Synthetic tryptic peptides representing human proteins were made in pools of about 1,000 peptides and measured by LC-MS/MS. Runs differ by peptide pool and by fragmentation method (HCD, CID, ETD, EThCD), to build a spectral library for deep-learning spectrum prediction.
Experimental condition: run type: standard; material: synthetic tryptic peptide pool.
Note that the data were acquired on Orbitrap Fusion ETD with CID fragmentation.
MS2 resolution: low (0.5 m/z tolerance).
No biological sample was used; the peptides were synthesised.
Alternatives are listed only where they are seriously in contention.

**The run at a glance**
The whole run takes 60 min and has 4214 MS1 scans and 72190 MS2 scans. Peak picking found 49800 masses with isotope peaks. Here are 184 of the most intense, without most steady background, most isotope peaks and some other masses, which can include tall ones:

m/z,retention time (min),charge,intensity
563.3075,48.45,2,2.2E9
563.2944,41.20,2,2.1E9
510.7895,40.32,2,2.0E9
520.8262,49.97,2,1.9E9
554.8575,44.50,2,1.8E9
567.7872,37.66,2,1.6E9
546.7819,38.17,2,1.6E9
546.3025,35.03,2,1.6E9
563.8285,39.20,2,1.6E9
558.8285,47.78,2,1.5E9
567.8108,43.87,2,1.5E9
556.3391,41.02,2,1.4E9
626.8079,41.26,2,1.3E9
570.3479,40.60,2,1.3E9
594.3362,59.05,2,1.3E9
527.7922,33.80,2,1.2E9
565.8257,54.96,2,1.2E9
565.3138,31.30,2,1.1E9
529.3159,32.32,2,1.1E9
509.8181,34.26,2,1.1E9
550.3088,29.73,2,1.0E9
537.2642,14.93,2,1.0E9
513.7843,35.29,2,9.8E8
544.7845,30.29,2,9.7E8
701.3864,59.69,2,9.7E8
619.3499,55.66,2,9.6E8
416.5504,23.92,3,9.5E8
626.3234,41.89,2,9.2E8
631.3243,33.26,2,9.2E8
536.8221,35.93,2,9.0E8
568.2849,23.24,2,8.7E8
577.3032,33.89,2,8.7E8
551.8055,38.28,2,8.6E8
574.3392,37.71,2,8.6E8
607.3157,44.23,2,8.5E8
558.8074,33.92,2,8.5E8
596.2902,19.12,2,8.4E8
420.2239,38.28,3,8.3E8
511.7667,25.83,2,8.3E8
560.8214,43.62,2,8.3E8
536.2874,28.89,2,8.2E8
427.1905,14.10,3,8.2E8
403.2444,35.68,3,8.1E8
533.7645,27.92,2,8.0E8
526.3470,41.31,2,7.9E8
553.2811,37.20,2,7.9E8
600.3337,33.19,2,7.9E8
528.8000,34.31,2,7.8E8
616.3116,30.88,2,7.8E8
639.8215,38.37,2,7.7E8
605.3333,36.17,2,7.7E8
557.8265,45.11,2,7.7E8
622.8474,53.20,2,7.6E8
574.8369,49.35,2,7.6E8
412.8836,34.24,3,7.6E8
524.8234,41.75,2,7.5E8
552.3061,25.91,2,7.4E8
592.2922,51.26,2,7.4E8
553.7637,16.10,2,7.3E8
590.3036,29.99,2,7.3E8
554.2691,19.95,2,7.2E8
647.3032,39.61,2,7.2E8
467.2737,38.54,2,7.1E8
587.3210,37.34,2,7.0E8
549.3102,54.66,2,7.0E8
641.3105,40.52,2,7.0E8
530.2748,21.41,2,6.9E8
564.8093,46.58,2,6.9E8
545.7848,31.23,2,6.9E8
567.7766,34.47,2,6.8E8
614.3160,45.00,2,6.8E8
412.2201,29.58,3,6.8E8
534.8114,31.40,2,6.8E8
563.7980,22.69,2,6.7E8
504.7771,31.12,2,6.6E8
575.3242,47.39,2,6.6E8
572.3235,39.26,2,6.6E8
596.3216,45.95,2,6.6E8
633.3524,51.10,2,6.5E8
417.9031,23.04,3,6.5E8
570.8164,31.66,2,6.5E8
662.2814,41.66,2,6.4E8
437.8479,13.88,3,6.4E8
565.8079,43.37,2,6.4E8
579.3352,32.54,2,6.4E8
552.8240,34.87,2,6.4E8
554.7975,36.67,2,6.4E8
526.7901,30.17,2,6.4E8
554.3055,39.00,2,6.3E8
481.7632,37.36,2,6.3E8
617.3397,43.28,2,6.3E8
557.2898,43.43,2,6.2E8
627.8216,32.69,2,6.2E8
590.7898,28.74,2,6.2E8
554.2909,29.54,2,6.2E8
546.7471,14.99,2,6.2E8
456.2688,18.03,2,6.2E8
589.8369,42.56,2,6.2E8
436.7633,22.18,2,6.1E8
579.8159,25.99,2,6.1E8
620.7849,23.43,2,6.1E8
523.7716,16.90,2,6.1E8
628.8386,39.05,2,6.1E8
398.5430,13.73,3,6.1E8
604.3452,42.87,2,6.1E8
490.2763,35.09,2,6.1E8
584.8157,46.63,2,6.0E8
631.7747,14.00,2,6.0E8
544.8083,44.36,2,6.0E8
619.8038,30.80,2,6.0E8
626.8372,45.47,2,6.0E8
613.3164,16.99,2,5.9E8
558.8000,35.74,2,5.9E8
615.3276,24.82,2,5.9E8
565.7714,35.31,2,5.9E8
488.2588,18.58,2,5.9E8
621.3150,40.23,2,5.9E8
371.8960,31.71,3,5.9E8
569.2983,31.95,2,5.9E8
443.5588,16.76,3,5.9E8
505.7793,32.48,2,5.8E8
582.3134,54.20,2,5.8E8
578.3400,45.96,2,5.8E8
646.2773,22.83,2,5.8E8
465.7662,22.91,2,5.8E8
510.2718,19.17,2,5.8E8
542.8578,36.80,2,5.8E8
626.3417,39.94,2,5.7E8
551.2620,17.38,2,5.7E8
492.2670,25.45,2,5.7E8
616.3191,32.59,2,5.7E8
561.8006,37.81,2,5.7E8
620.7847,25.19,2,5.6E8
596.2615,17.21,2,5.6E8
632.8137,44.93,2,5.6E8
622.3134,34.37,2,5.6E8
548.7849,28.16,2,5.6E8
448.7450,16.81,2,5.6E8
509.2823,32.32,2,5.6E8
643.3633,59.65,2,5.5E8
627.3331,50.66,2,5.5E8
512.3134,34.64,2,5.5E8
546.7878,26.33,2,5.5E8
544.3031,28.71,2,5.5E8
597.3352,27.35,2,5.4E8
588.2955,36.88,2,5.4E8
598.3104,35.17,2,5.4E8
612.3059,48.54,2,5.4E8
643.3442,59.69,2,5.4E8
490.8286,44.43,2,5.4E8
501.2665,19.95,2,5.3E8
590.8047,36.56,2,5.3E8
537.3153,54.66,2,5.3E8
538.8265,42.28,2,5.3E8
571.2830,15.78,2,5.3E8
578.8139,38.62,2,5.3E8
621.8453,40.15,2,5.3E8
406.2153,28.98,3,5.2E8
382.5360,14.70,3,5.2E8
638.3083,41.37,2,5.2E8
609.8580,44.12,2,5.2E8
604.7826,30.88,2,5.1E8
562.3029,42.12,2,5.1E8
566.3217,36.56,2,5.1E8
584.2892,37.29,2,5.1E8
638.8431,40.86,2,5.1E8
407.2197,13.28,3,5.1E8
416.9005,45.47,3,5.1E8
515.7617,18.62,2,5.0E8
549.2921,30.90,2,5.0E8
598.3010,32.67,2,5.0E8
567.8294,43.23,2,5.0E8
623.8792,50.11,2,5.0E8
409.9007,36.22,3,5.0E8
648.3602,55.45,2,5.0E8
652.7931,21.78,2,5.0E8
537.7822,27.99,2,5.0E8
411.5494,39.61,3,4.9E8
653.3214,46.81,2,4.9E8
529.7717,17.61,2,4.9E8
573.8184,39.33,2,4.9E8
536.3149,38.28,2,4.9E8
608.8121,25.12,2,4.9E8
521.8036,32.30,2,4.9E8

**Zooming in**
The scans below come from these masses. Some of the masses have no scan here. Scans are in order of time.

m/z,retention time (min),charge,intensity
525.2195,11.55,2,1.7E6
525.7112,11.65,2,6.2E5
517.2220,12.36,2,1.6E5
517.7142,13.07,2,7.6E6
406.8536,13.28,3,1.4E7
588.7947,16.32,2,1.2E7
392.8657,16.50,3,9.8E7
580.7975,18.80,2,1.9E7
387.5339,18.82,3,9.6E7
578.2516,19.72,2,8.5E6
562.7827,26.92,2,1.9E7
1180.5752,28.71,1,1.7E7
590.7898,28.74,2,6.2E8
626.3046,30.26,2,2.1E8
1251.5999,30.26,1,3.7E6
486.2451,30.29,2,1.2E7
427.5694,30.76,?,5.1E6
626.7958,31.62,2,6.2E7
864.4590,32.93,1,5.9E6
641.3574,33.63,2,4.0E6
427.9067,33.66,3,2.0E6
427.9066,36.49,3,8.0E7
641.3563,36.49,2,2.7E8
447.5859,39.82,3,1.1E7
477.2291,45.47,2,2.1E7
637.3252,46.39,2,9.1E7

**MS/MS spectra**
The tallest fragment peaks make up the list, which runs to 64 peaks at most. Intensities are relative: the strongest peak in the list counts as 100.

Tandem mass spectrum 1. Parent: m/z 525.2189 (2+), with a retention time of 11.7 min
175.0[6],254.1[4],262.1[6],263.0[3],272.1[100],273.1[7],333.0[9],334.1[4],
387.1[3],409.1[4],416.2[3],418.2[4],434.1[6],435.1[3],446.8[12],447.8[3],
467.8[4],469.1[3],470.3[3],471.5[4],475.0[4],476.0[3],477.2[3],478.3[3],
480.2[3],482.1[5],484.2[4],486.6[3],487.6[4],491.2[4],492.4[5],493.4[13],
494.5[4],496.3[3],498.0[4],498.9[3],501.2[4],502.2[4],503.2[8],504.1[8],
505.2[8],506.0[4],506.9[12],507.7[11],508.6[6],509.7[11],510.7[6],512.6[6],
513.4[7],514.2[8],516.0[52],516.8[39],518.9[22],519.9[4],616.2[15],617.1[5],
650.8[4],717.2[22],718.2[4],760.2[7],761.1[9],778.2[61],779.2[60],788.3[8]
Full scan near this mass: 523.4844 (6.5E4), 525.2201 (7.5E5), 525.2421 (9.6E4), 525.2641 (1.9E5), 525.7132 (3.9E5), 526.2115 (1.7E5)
Matches:
1. M[Oxidation]NATGGDDPR (prob. 99%)
Ions assigned:
y1: 175.0
y2: 272.1
y3: 387.1
y6: 616.2
y7: 717.2
y8: 788.3
b2: 262.1
b3: 333.0
b4: 434.1
b5: 491.2
b8: 778.2
y4-H2O: 484.2
b8-H2O: 760.2
b8-NH3: 761.1
precursor-H2O²⁺: 516.0
y6 13C: 617.1
y7 13C: 718.2

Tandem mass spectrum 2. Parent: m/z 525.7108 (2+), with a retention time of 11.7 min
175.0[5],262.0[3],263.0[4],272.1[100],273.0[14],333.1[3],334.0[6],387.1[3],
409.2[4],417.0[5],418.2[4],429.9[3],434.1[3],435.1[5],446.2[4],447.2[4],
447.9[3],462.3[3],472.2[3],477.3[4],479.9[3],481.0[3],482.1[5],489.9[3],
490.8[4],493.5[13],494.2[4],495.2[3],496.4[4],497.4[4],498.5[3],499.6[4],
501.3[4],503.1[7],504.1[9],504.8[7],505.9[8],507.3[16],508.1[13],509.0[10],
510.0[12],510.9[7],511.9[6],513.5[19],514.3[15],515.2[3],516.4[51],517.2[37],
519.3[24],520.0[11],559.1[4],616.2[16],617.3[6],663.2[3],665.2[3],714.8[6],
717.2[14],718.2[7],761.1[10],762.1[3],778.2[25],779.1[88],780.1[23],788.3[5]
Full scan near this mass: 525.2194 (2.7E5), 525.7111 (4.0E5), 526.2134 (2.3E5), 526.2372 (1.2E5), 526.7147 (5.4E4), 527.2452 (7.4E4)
Against scan 1, the neutral mass is about 0.98 Da heavier. Recurring here: that scan's y1, y2, y3, y6, y7 and y8.
Matches:
1. M[Oxidation]N[Deamidated]ATGGDDPR (prob. 99%)
Ions assigned:
y1: 175.0
y2: 272.1
y3: 387.1
y5: 559.1
y6: 616.2
y7: 717.2
y8: 788.3
b2: 263.0
b3: 334.0
b4: 435.1
b8: 779.1
b4-H2O: 417.0
b8-H2O: 761.1
precursor-H2O²⁺: 516.4
y6 13C: 617.3
y7 13C: 718.2
b8 13C: 780.1

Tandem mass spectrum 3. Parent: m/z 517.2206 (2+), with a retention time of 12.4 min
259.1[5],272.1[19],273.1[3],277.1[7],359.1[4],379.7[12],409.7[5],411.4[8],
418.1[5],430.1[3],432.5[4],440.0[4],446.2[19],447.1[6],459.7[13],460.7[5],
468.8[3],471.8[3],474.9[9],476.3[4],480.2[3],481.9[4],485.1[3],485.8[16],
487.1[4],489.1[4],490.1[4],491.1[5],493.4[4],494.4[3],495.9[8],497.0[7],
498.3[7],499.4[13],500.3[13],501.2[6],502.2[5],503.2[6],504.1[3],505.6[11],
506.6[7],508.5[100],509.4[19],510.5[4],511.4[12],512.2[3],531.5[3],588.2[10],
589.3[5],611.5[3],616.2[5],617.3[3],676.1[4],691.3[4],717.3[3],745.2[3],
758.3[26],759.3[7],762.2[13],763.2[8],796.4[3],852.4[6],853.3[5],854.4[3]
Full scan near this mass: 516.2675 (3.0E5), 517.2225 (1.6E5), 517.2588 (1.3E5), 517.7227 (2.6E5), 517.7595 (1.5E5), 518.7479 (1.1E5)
Against scan 1, the neutral mass is about 16.00 Da lighter. The peaks in common include scan 1's y2, y6 and y7. Moved by the same mass: that scan's b4 to 418.1, b5 to 474.9, b8 to 762.2.
Matches:
1. MNATGGDDPR (prob. 95%)
Ions assigned:
y2: 272.1
y6: 616.2
y7: 717.3
b4: 418.1
b5: 474.9
b8: 762.2
y4-NH3: 485.1
b8-NH3: 745.2
precursor-H2O²⁺: 508.5
y6 13C: 617.3

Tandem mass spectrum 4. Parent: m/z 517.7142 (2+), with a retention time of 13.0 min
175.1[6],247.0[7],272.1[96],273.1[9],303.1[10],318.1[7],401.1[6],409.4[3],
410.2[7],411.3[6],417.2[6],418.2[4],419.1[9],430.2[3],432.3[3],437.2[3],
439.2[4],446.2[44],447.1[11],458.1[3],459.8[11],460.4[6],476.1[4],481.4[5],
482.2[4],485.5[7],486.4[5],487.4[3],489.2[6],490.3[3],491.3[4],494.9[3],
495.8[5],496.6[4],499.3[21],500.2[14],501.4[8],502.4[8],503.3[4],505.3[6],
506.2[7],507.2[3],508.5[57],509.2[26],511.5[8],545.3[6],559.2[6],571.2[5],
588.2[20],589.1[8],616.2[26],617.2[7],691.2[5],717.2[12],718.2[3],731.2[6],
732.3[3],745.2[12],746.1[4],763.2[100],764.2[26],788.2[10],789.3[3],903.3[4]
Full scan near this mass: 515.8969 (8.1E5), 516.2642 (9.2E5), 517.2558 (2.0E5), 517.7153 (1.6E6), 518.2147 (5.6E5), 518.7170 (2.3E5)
Relative to scan 3, this peptide measures about 0.99 Da heavier. The peaks in common include that scan's y2, y6 and y7.
Matches:
1. MN[Deamidated]ATGGDDPR (prob. 99%)
Ions assigned:
y1: 175.1
y2: 272.1
y5: 559.2
y6: 616.2
y7: 717.2
y8: 788.2
y9: 903.3
b2: 247.0
b3: 318.1
b4: 419.1
b5: 476.1
b8: 763.2
b4-H2O: 401.1
b5-H2O: 458.1
b8-H2O: 745.2
precursor-H2O²⁺: 508.5
y6 13C: 617.2
y7 13C: 718.2
b8 13C: 764.2
y8 13C: 789.3

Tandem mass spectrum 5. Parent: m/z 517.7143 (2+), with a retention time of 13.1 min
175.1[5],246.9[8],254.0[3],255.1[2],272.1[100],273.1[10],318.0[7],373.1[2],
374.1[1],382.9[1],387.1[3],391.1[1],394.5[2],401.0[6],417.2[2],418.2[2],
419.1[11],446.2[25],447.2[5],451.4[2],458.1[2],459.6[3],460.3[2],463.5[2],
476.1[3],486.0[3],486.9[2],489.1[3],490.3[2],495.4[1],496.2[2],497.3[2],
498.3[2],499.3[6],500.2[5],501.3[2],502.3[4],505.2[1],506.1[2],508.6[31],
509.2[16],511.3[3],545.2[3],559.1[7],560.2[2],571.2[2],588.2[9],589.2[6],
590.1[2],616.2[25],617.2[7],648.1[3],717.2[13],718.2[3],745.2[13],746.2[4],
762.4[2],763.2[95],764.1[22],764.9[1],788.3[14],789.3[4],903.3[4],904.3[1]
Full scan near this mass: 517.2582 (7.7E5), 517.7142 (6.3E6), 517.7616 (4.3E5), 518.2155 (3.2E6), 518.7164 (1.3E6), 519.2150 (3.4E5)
The same precursor as scan 4 and at about the same time. The peaks in common include that scan's b8, y1, y2, y5, y6, y7, y8 and y9.
Matches:
1. MN[Deamidated]ATGGDDPR (prob. 99%)
Ions assigned:
y1: 175.1
y2: 272.1
y3: 387.1
y4: 502.3
y5: 559.1
y6: 616.2
y7: 717.2
y8: 788.3
y9: 903.3
b2: 246.9
b3: 318.0
b4: 419.1
b5: 476.1
b7: 648.1
b8: 763.2
y2-H2O: 254.0
b4-H2O: 401.0
b8-H2O: 745.2
precursor-H2O²⁺: 508.6
y5 13C: 560.2
y6 13C: 617.2
y7 13C: 718.2
b8 13C: 764.1
y8 13C: 789.3
y9 13C: 904.3

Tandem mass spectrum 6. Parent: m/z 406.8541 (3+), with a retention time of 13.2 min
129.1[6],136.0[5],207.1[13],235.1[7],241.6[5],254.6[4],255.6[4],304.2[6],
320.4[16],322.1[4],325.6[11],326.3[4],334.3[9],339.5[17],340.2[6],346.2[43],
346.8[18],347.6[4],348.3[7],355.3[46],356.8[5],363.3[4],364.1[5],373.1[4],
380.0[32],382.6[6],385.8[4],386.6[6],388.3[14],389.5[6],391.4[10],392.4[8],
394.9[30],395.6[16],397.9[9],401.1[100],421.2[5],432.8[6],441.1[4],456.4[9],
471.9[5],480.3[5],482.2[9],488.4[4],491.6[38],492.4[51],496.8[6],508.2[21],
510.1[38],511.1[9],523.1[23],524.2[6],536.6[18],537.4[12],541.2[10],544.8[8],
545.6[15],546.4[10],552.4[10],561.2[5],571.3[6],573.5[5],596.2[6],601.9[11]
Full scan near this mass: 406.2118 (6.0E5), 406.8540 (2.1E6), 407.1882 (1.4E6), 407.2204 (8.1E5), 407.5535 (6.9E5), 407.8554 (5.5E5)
Matches:
1. PC[Carbamidomethyl]DHPAWAHK (prob. 95%)
Ions assigned:
y4: 541.2
b3: 373.1
b4: 510.1
b6²⁺: 339.5
b9²⁺: 536.6
y9-H2O²⁺: 552.4
a4: 482.2
y3 or y6²⁺: 355.3
precursor-H2O³⁺: 401.1
b4 13C: 511.1

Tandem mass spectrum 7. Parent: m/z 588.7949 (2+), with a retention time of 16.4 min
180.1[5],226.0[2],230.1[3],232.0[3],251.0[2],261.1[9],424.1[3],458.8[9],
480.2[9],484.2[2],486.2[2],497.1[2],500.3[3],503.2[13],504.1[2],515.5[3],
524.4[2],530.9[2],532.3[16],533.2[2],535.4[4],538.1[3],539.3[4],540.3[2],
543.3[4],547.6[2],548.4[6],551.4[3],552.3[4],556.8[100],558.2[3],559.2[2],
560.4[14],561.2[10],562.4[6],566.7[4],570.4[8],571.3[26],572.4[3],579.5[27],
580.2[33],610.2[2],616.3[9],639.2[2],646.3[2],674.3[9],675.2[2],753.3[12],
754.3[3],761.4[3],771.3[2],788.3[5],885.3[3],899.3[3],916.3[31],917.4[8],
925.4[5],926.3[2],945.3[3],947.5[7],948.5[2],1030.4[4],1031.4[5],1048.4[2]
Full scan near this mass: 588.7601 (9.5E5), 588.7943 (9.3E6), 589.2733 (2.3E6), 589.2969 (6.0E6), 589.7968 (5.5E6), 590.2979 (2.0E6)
Matches:
1. IM[Oxidation]YHINQNK (prob. 99%)
Ions assigned:
y4: 503.2
y5: 616.3
y6: 753.3
y8²⁺: 532.3
b3: 424.1
b5: 674.3
b6: 788.3
b8: 1030.4
y4-NH3: 486.2
b4-H2O: 543.3
b6-NH3: 771.3
a5: 646.3
b2 or y2: 261.1
y7²⁺ or b7²⁺: 458.8
y7 or b7: 916.3
precursor-H2O²⁺: 579.5
y4 13C: 504.1
b5 13C: 675.2
y6 13C: 754.3

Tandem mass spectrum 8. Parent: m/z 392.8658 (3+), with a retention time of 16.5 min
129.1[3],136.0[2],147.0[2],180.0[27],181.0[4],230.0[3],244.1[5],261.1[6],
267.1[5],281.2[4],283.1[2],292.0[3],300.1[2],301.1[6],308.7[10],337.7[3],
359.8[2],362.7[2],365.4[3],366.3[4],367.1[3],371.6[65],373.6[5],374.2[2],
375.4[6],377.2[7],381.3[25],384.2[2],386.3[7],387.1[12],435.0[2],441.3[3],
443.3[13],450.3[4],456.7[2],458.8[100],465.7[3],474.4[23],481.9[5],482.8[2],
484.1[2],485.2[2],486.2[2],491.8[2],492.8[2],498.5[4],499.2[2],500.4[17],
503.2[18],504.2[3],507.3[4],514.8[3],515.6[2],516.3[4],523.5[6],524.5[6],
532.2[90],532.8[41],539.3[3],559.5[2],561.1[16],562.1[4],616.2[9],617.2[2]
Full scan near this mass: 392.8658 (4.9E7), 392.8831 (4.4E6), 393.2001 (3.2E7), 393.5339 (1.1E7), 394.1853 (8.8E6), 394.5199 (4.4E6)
The same neutral mass as scan 7, at another charge and at about the same time. Shared peaks include scan 7's y4, y5 and y8²⁺.
Matches:
1. IM[Oxidation]YHINQNK (prob. 99%)
Ions assigned:
y4: 503.2
y5: 616.2
y5²⁺: 308.7
y6²⁺: 377.2
y8²⁺: 532.2
b4: 561.1
y1-H2O: 129.1
y7²⁺ or b7²⁺: 458.8
precursor-H2O³⁺: 387.1
Imm-Y: 136.0
y4 13C: 504.2
b4 13C: 562.1
y5 13C: 617.2

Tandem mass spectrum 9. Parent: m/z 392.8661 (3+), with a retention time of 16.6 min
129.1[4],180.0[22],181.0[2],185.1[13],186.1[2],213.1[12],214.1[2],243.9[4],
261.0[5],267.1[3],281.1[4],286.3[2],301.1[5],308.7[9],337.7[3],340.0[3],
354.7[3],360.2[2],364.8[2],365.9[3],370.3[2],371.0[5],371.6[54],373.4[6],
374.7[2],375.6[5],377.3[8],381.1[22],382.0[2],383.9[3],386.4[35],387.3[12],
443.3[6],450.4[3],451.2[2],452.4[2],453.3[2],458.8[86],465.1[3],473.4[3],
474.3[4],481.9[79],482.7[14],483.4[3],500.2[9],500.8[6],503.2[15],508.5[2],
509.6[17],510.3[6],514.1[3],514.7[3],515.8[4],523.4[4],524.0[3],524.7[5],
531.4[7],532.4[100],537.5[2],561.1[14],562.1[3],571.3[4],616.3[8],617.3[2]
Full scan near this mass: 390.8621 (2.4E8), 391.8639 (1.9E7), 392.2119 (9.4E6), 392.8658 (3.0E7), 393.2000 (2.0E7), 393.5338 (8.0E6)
The same precursor as scan 8 and at about the same time. Shared peaks include scan 8's b4, y4, y5, y5²⁺ and y8²⁺.
Matches:
1. IM[Oxidation]YHINQNK (prob. 99%)
Ions assigned:
y4: 503.2
y5: 616.3
y5²⁺: 308.7
y8²⁺: 532.4
b4: 561.1
y7²⁺ or b7²⁺: 458.8
b4 13C: 562.1
y5 13C: 617.3

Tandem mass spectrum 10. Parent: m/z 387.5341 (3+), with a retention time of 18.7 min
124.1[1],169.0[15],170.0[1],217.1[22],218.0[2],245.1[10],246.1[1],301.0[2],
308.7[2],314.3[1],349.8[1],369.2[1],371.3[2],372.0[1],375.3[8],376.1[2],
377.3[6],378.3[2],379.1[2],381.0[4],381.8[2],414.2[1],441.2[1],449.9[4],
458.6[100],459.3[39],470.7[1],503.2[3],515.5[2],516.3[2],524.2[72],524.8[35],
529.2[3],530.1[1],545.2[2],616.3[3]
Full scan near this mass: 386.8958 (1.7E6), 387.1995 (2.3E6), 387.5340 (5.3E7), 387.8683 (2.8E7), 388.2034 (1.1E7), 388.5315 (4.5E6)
Compared with scan 7, this peptide measures about 15.99 Da lighter. The peaks in common include scan 7's y4 and y5. Moved by the same mass, divided by the ion's charge: scan 7's y8²⁺ to 524.2.
Matches:
1. IMYHINQNK (prob. 99%)
Ions assigned:
y4: 503.2
y5: 616.3
y5²⁺: 308.7
y6²⁺: 377.3
y7²⁺: 458.6
y8²⁺: 524.2
b2: 245.1
b4: 545.2
a2: 217.1

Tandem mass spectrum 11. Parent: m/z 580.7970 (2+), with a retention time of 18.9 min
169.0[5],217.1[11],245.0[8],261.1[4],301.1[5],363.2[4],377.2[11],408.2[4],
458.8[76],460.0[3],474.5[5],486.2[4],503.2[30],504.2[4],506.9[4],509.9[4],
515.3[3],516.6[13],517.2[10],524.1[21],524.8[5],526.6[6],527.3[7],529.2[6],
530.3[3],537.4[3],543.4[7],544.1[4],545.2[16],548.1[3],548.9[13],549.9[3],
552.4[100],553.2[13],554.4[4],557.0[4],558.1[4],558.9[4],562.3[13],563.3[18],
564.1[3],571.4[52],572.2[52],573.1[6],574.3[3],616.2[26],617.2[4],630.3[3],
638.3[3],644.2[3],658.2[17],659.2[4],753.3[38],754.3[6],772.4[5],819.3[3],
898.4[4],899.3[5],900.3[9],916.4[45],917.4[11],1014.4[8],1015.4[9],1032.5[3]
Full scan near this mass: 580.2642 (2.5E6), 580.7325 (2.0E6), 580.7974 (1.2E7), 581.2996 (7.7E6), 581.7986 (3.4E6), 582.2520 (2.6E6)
Same neutral mass as scan 10, in a different charge state and at about the same time. The peaks in common include scan 10's b2, b4, y4, y5, y6²⁺, y7²⁺ and y8²⁺.
Matches:
1. IMYHINQNK (prob. 99%)
Ions assigned:
y2: 261.1
y4: 503.2
y5: 616.2
y6: 753.3
y6²⁺: 377.2
y7: 916.4
y7²⁺: 458.8
y8²⁺: 524.1
b2: 245.0
b3: 408.2
b4: 545.2
b5: 658.2
b6: 772.4
b7: 900.3
b8: 1014.4
y4-NH3: 486.2
y7-NH3: 899.3
a2: 217.1
a4: 517.2
precursor-H2O²⁺: 571.4
y4 13C: 504.2
y5 13C: 617.2
b5 13C: 659.2
y7 13C: 917.4

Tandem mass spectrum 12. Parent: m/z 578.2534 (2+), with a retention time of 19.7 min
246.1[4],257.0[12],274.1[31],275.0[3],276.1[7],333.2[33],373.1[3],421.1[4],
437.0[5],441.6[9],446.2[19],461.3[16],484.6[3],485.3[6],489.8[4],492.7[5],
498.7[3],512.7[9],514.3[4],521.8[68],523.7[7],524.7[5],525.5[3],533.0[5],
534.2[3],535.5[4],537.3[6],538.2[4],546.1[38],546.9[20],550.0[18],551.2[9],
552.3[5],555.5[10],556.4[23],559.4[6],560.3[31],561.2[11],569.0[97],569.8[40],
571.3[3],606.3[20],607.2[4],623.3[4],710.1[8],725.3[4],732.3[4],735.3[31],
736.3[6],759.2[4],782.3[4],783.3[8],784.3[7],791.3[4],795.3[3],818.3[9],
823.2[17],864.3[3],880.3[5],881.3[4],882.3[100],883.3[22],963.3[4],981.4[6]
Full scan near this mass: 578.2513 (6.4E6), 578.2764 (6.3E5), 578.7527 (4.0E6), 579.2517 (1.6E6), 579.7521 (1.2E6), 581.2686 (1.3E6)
Matches:
1. LC[Carbamidomethyl]M[Oxidation]EC[Carbamidomethyl]LGTR (prob. 99%)
Ions assigned:
y2: 276.1
y3: 333.2
y4: 446.2
y5: 606.3
y6: 735.3
y7: 882.3
y7²⁺: 441.6
y8²⁺: 521.8
b2: 274.1
b3: 421.1
b4: 550.0
b5: 710.1
b6: 823.2
b7: 880.3
b8: 981.4
y7-H2O: 864.3
y8-H2O²⁺: 512.7
b2-NH3: 257.0
b8-H2O: 963.3
a2: 246.1
precursor-H2O²⁺: 569.0
y5 13C: 607.2
y6 13C: 736.3
y7 13C: 883.3

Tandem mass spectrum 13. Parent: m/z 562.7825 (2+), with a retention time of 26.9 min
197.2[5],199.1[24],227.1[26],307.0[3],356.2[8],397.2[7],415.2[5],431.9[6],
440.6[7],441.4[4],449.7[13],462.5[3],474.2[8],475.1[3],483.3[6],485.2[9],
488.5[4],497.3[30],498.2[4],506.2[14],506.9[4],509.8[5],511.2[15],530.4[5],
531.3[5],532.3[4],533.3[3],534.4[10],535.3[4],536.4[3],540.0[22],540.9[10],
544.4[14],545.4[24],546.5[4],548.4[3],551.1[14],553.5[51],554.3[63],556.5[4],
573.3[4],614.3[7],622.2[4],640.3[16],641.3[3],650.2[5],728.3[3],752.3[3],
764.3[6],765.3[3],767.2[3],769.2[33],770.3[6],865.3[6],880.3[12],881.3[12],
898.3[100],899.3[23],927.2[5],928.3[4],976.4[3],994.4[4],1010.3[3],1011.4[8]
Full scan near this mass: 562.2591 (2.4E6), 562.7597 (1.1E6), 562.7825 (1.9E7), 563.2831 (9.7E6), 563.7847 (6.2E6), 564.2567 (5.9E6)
Matches:
1. LLEEENHQL (prob. 99%)
Ions assigned:
y3: 397.2
y4: 511.2
y5: 640.3
y6: 769.2
y7: 898.3
y7²⁺: 449.7
y8: 1011.4
y8²⁺: 506.2
b2: 227.1
b3: 356.2
b4: 485.2
b5: 614.3
b6: 728.3
b7: 865.3
y5-H2O: 622.2
y6-NH3: 752.3
y7-H2O: 880.3
y8-NH3: 994.4
b8-NH3: 976.4
a2: 199.1
b8²⁺ or y8-H2O²⁺: 497.3
precursor-H2O²⁺: 553.5
y5 13C: 641.3
y6 13C: 770.3
y7 13C: 899.3

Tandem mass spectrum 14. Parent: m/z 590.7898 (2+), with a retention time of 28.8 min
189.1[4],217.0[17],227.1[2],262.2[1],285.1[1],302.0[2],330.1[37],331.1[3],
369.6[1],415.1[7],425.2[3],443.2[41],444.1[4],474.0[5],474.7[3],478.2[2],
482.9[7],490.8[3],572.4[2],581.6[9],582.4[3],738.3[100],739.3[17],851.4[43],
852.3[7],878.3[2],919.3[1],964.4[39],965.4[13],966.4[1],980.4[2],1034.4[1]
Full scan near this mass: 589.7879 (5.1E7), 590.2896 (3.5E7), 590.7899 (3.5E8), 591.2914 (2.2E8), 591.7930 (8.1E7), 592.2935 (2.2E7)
Matches:
1. SEILPYSEDK (prob. 99%)
Ions assigned:
y2: 262.2
y4: 478.2
y6: 738.3
y7: 851.4
y8: 964.4
y8²⁺: 482.9
b2: 217.0
b3: 330.1
b4: 443.2
b9: 1034.4
b4-H2O: 425.2
a2: 189.1
a3: 302.0
a4: 415.1
precursor-H2O²⁺: 581.6
b4 13C: 444.1
y6 13C: 739.3
y7 13C: 852.3
y8 13C: 965.4

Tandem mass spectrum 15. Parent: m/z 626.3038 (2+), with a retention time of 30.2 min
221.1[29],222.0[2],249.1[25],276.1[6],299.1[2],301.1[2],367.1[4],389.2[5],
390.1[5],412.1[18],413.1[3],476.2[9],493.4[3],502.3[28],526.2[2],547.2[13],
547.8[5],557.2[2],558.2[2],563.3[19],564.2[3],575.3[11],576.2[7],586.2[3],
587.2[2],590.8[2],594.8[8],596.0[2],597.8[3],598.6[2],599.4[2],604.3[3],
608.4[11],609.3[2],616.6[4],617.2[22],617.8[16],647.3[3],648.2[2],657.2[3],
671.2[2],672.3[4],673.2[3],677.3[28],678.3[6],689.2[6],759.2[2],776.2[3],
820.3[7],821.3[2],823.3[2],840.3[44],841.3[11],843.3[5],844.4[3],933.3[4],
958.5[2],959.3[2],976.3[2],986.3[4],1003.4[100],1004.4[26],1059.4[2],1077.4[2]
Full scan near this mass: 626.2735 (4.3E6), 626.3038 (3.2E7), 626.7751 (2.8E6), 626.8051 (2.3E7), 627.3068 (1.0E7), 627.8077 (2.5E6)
Matches:
1. TFYYNSSLTR (prob. 99%)
Ions assigned:
y2: 276.1
y3: 389.2
y4: 476.2
y5: 563.3
y6: 677.3
y7: 840.3
y8: 1003.4
y8²⁺: 502.3
b2: 249.1
b3: 412.1
b4: 575.3
b5: 689.2
b6: 776.2
b8: 976.3
b9: 1077.4
y8-NH3: 986.3
b4-H2O: 557.2
b5-H2O: 671.2
b5-NH3: 672.3
b6-NH3: 759.2
a2: 221.1
a4: 547.2
precursor-H2O²⁺: 617.2
b3 13C: 413.1
y5 13C: 564.2
y6 13C: 678.3
y7 13C: 841.3
y8 13C: 1004.4

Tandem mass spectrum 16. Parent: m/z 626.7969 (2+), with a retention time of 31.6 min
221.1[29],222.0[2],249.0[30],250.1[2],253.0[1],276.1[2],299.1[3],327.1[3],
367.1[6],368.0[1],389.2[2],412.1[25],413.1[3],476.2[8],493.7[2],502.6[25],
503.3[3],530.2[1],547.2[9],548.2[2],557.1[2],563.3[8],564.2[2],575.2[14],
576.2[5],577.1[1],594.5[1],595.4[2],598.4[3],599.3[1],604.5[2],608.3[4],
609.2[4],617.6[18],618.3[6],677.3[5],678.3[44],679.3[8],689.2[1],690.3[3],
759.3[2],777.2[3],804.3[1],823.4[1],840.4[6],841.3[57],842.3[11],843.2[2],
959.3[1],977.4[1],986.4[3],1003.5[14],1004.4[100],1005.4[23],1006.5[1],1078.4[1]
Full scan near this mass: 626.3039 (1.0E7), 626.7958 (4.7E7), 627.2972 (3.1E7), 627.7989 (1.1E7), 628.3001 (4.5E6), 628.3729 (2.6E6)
Against scan 15, this peptide measures about 0.99 Da heavier. The peaks in common include scan 15's b2, b3, b4, y2, y3, y4, y5 and y8²⁺.
Matches:
1. TFYYN[Deamidated]SSLTR (prob. 98%)
Ions assigned:
y2: 276.1
y3: 389.2
y4: 476.2
y5: 563.3
y6: 678.3
y7: 841.3
y8: 1004.4
y8²⁺: 502.6
b2: 249.0
b3: 412.1
b4: 575.2
b5: 690.3
b6: 777.2
b8: 977.4
b9: 1078.4
y8-H2O: 986.4
y8-H2O²⁺: 493.7
b6-H2O: 759.3
b8-H2O: 959.3
a2: 221.1
a4: 547.2
precursor-H2O²⁺: 617.6
b3 13C: 413.1
y5 13C: 564.2
b4 13C: 576.2
y6 13C: 679.3
y7 13C: 842.3
y8 13C: 1005.4

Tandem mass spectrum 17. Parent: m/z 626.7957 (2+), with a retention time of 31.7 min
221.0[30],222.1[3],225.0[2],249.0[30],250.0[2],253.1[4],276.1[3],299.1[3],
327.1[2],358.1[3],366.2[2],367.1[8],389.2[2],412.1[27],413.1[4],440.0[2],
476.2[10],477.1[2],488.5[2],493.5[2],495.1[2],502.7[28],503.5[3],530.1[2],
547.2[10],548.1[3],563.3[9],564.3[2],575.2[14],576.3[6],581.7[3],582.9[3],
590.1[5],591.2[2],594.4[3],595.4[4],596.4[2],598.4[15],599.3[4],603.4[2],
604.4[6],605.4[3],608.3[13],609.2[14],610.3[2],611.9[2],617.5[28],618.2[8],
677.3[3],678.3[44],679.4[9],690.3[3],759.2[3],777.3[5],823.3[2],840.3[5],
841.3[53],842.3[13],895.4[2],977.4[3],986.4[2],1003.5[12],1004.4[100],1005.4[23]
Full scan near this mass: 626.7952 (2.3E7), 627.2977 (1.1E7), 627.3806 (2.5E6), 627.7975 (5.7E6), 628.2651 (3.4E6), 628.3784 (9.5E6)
The same precursor as scan 16 and at about the same time. The peaks in common include that scan's y2, y3, y4, y5, y6, y7, y8 and y8²⁺.
Matches:
1. TFYYN[Deamidated]SSLTR (prob. 98%)
Ions assigned:
y2: 276.1
y3: 389.2
y4: 476.2
y5: 563.3
y6: 678.3
y7: 841.3
y8: 1004.4
y8²⁺: 502.7
b2: 249.0
b3: 412.1
b4: 575.2
b5: 690.3
b6: 777.3
b8: 977.4
y7-H2O: 823.3
y8-H2O: 986.4
b6-H2O: 759.2
a2: 221.0
a4: 547.2
precursor-H2O²⁺: 617.5
b3 13C: 413.1
y4 13C: 477.1
y5 13C: 564.3
y6 13C: 679.4
y7 13C: 842.3
y8 13C: 1005.4

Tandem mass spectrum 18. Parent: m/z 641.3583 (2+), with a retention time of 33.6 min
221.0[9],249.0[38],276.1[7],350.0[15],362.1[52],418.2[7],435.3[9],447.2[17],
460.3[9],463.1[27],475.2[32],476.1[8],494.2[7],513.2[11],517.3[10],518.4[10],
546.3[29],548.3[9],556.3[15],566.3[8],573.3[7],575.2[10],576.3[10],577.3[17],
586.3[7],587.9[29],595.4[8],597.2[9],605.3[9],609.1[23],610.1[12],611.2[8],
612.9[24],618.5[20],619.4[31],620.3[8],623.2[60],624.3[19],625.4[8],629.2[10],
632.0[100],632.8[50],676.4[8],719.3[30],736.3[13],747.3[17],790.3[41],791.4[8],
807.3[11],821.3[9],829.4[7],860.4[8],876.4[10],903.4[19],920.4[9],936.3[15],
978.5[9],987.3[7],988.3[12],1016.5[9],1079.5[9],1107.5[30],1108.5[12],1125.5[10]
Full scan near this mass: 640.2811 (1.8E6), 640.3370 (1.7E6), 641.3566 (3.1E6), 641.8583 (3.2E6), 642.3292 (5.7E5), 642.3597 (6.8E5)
Matches:
1. [Gln->pyro-Glu]-QHLLAYLRER (prob. 99%)
Ions assigned:
y3: 460.3
y4: 573.3
y5: 736.3
y6: 807.3
y7: 920.4
y8²⁺: 517.3
y9²⁺: 586.3
b2: 249.0
b3: 362.1
b4: 475.2
b5: 546.3
b8: 978.5
b9: 1107.5
y4-NH3: 556.3
y5-NH3: 719.3
y6-NH3: 790.3
y7-NH3: 903.4
y8-NH3: 1016.5
a2: 221.0
a4: 447.2
a9: 1079.5
precursor-H2O²⁺: 632.0
b4 13C: 476.1
y6-NH3 13C: 791.4
b9 13C: 1108.5

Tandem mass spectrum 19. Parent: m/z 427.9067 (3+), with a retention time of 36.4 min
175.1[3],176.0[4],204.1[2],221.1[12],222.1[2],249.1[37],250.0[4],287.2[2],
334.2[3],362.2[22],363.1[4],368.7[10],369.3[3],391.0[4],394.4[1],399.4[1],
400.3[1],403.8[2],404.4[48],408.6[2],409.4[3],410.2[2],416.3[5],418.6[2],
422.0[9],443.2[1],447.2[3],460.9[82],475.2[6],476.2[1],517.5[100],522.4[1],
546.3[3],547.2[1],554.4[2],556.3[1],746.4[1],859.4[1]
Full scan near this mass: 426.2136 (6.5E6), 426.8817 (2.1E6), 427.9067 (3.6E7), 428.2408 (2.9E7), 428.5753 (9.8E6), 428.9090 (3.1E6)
Same neutral mass as scan 18, in a different charge state, but 3 min later. Shared peaks include that scan's b2, b3, b4, b5 and y8²⁺.
Matches:
1. [Gln->pyro-Glu]-QHLLAYLRER (prob. 99%)
Ions assigned:
y1: 175.1
y5²⁺: 368.7
y6²⁺: 404.4
y7²⁺: 460.9
y8²⁺: 517.5
y9³⁺: 391.0
b2: 249.1
b3: 362.2
b4: 475.2
b5: 546.3
a2: 221.1
a3: 334.2
a4: 447.2
precursor-H2O³⁺: 422.0
b3 13C: 363.1
b4 13C: 476.2
b5 13C: 547.2

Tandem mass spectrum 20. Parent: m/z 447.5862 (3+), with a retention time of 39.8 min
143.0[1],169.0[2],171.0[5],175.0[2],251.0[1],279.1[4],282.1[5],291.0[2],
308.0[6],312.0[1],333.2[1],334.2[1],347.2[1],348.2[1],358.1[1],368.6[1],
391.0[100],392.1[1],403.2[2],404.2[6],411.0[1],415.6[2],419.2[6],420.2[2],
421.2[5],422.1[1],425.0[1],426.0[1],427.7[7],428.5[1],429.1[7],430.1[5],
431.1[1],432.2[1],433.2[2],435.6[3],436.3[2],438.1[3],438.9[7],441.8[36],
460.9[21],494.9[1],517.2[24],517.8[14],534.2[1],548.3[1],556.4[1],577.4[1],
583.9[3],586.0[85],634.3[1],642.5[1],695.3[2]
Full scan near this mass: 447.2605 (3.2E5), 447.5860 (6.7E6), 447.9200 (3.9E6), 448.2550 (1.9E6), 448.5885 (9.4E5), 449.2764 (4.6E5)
Against scan 18, this peptide measures about 59.03 Da heavier. The peaks in common include scan 18's y9²⁺. Moved by the same mass: that scan's b2 to 308.0, b3 to 421.2.
Matches:
1. [Acetyl]-QHLLAYLRER (prob. 85%)
Ions assigned:
y1: 175.0
y7²⁺: 460.9
y9²⁺: 586.0
y9³⁺: 391.0
b1: 171.0
b2: 308.0
b3: 421.2
b9²⁺: 583.9
b3-H2O: 403.2
y8²⁺ or b4-NH3: 517.2
b3 13C: 422.1

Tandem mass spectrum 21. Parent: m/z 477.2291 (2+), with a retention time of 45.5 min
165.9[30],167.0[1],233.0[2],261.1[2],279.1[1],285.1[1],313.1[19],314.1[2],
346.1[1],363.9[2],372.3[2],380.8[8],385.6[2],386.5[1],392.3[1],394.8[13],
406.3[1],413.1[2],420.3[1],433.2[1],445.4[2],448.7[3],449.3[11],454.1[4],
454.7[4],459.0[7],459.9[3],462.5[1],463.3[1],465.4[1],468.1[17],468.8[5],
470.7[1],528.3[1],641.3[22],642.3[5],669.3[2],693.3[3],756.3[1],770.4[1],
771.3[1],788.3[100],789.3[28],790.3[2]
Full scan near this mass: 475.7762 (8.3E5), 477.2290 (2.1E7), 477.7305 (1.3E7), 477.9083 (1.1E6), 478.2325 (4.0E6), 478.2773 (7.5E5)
Matches:
1. FHQDLFF (prob. 95%)
Ions assigned:
y1: 165.9
y2: 313.1
b5: 641.3
b6: 788.3
b6²⁺ or y6-H2O²⁺: 394.8
precursor-H2O²⁺: 468.1
b5 13C: 642.3

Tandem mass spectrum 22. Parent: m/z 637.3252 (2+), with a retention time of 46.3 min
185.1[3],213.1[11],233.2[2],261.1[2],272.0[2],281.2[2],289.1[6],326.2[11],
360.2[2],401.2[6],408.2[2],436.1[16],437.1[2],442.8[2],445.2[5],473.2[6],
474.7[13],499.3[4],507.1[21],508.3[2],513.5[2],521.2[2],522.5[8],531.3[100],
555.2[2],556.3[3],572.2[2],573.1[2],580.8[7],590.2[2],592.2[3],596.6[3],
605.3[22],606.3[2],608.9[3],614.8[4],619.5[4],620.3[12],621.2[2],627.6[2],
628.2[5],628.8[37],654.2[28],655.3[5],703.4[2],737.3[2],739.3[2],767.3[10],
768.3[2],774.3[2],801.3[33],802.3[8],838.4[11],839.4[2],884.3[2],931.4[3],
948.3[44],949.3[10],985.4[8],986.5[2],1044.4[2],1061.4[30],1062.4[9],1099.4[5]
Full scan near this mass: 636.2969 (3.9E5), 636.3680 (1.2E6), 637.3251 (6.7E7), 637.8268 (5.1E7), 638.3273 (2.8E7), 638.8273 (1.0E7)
Matches:
1. LVLFM[Oxidation]FAM[Oxidation]NR (prob. 99%)
Ions assigned:
y2: 289.1
y3: 436.1
y4: 507.1
y5: 654.2
y6: 801.3
y6²⁺: 401.2
y7: 948.3
y7²⁺: 474.7
y8: 1061.4
y8²⁺: 531.3
y9²⁺: 580.8
b2: 213.1
b3: 326.2
b4: 473.2
b5: 620.3
b6: 767.3
b7: 838.4
b8: 985.4
b9: 1099.4
y7-NH3: 931.4
a2: 185.1
a4: 445.2
a5: 592.2
a6: 739.3
precursor-H2O²⁺: 628.2
y3 13C: 437.1
y4 13C: 508.3
b5 13C: 621.2
y5 13C: 655.3
b6 13C: 768.3
y6 13C: 802.3
b7 13C: 839.4
y7 13C: 949.3
b8 13C: 986.5
y8 13C: 1062.4

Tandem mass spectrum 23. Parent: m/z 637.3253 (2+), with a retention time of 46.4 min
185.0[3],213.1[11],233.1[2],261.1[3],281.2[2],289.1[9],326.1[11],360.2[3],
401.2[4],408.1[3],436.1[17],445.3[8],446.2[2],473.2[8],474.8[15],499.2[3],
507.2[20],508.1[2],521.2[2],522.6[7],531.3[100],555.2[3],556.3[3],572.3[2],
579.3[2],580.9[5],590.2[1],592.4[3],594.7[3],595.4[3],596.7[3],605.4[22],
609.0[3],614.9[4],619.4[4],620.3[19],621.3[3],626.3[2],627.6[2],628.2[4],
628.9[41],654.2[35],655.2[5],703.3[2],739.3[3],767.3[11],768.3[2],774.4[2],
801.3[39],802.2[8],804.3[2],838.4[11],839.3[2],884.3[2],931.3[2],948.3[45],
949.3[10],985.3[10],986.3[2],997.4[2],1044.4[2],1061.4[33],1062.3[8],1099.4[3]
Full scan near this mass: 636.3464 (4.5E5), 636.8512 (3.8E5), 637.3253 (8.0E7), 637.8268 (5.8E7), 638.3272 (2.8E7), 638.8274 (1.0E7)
The same precursor as scan 22 and at about the same time. Recurring here: scan 22's y5, y6, y6²⁺, y7, y7²⁺, y8, y8²⁺ and y9²⁺.
Matches:
1. LVLFM[Oxidation]FAM[Oxidation]NR (prob. 99%)
Ions assigned:
y2: 289.1
y3: 436.1
y4: 507.2
y5: 654.2
y6: 801.3
y6²⁺: 401.2
y7: 948.3
y7²⁺: 474.8
y8: 1061.4
y8²⁺: 531.3
y9²⁺: 580.9
b2: 213.1
b3: 326.1
b4: 473.2
b5: 620.3
b6: 767.3
b7: 838.4
b8: 985.3
b9: 1099.4
a2: 185.0
a4: 445.3
a5: 592.4
a6: 739.3
y4 13C: 508.1
b5 13C: 621.3
y5 13C: 655.2
b6 13C: 768.3
y6 13C: 802.2
b7 13C: 839.3
y7 13C: 949.3
b8 13C: 986.3
y8 13C: 1062.3

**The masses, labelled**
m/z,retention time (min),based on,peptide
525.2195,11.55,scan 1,M[Oxidation]NATGGDDPR
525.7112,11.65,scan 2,M[Oxidation]N[Deamidated]ATGGDDPR
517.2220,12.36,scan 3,MNATGGDDPR
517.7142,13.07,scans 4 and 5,MN[Deamidated]ATGGDDPR
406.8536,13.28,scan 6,PC[Carbamidomethyl]DHPAWAHK
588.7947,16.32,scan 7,IM[Oxidation]YHINQNK
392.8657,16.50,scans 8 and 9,IM[Oxidation]YHINQNK
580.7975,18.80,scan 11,IMYHINQNK
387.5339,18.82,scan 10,IMYHINQNK
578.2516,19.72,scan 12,LC[Carbamidomethyl]M[Oxidation]EC[Carbamidomethyl]LGTR
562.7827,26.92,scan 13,LLEEENHQL
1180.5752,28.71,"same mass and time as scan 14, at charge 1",SEILPYSEDK
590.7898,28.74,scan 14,SEILPYSEDK
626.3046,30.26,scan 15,TFYYNSSLTR
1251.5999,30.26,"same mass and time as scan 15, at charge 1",TFYYNSSLTR
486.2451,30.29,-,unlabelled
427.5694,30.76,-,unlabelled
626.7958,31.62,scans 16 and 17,TFYYN[Deamidated]SSLTR
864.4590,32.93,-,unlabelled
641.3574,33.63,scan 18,[Gln->pyro-Glu]-QHLLAYLRER
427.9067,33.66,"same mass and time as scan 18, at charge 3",[Gln->pyro-Glu]-QHLLAYLRER
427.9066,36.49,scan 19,[Gln->pyro-Glu]-QHLLAYLRER
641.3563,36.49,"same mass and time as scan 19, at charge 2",[Gln->pyro-Glu]-QHLLAYLRER
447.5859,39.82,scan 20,[Acetyl]-QHLLAYLRER
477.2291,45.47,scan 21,FHQDLFF
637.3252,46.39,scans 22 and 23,LVLFM[Oxidation]FAM[Oxidation]NR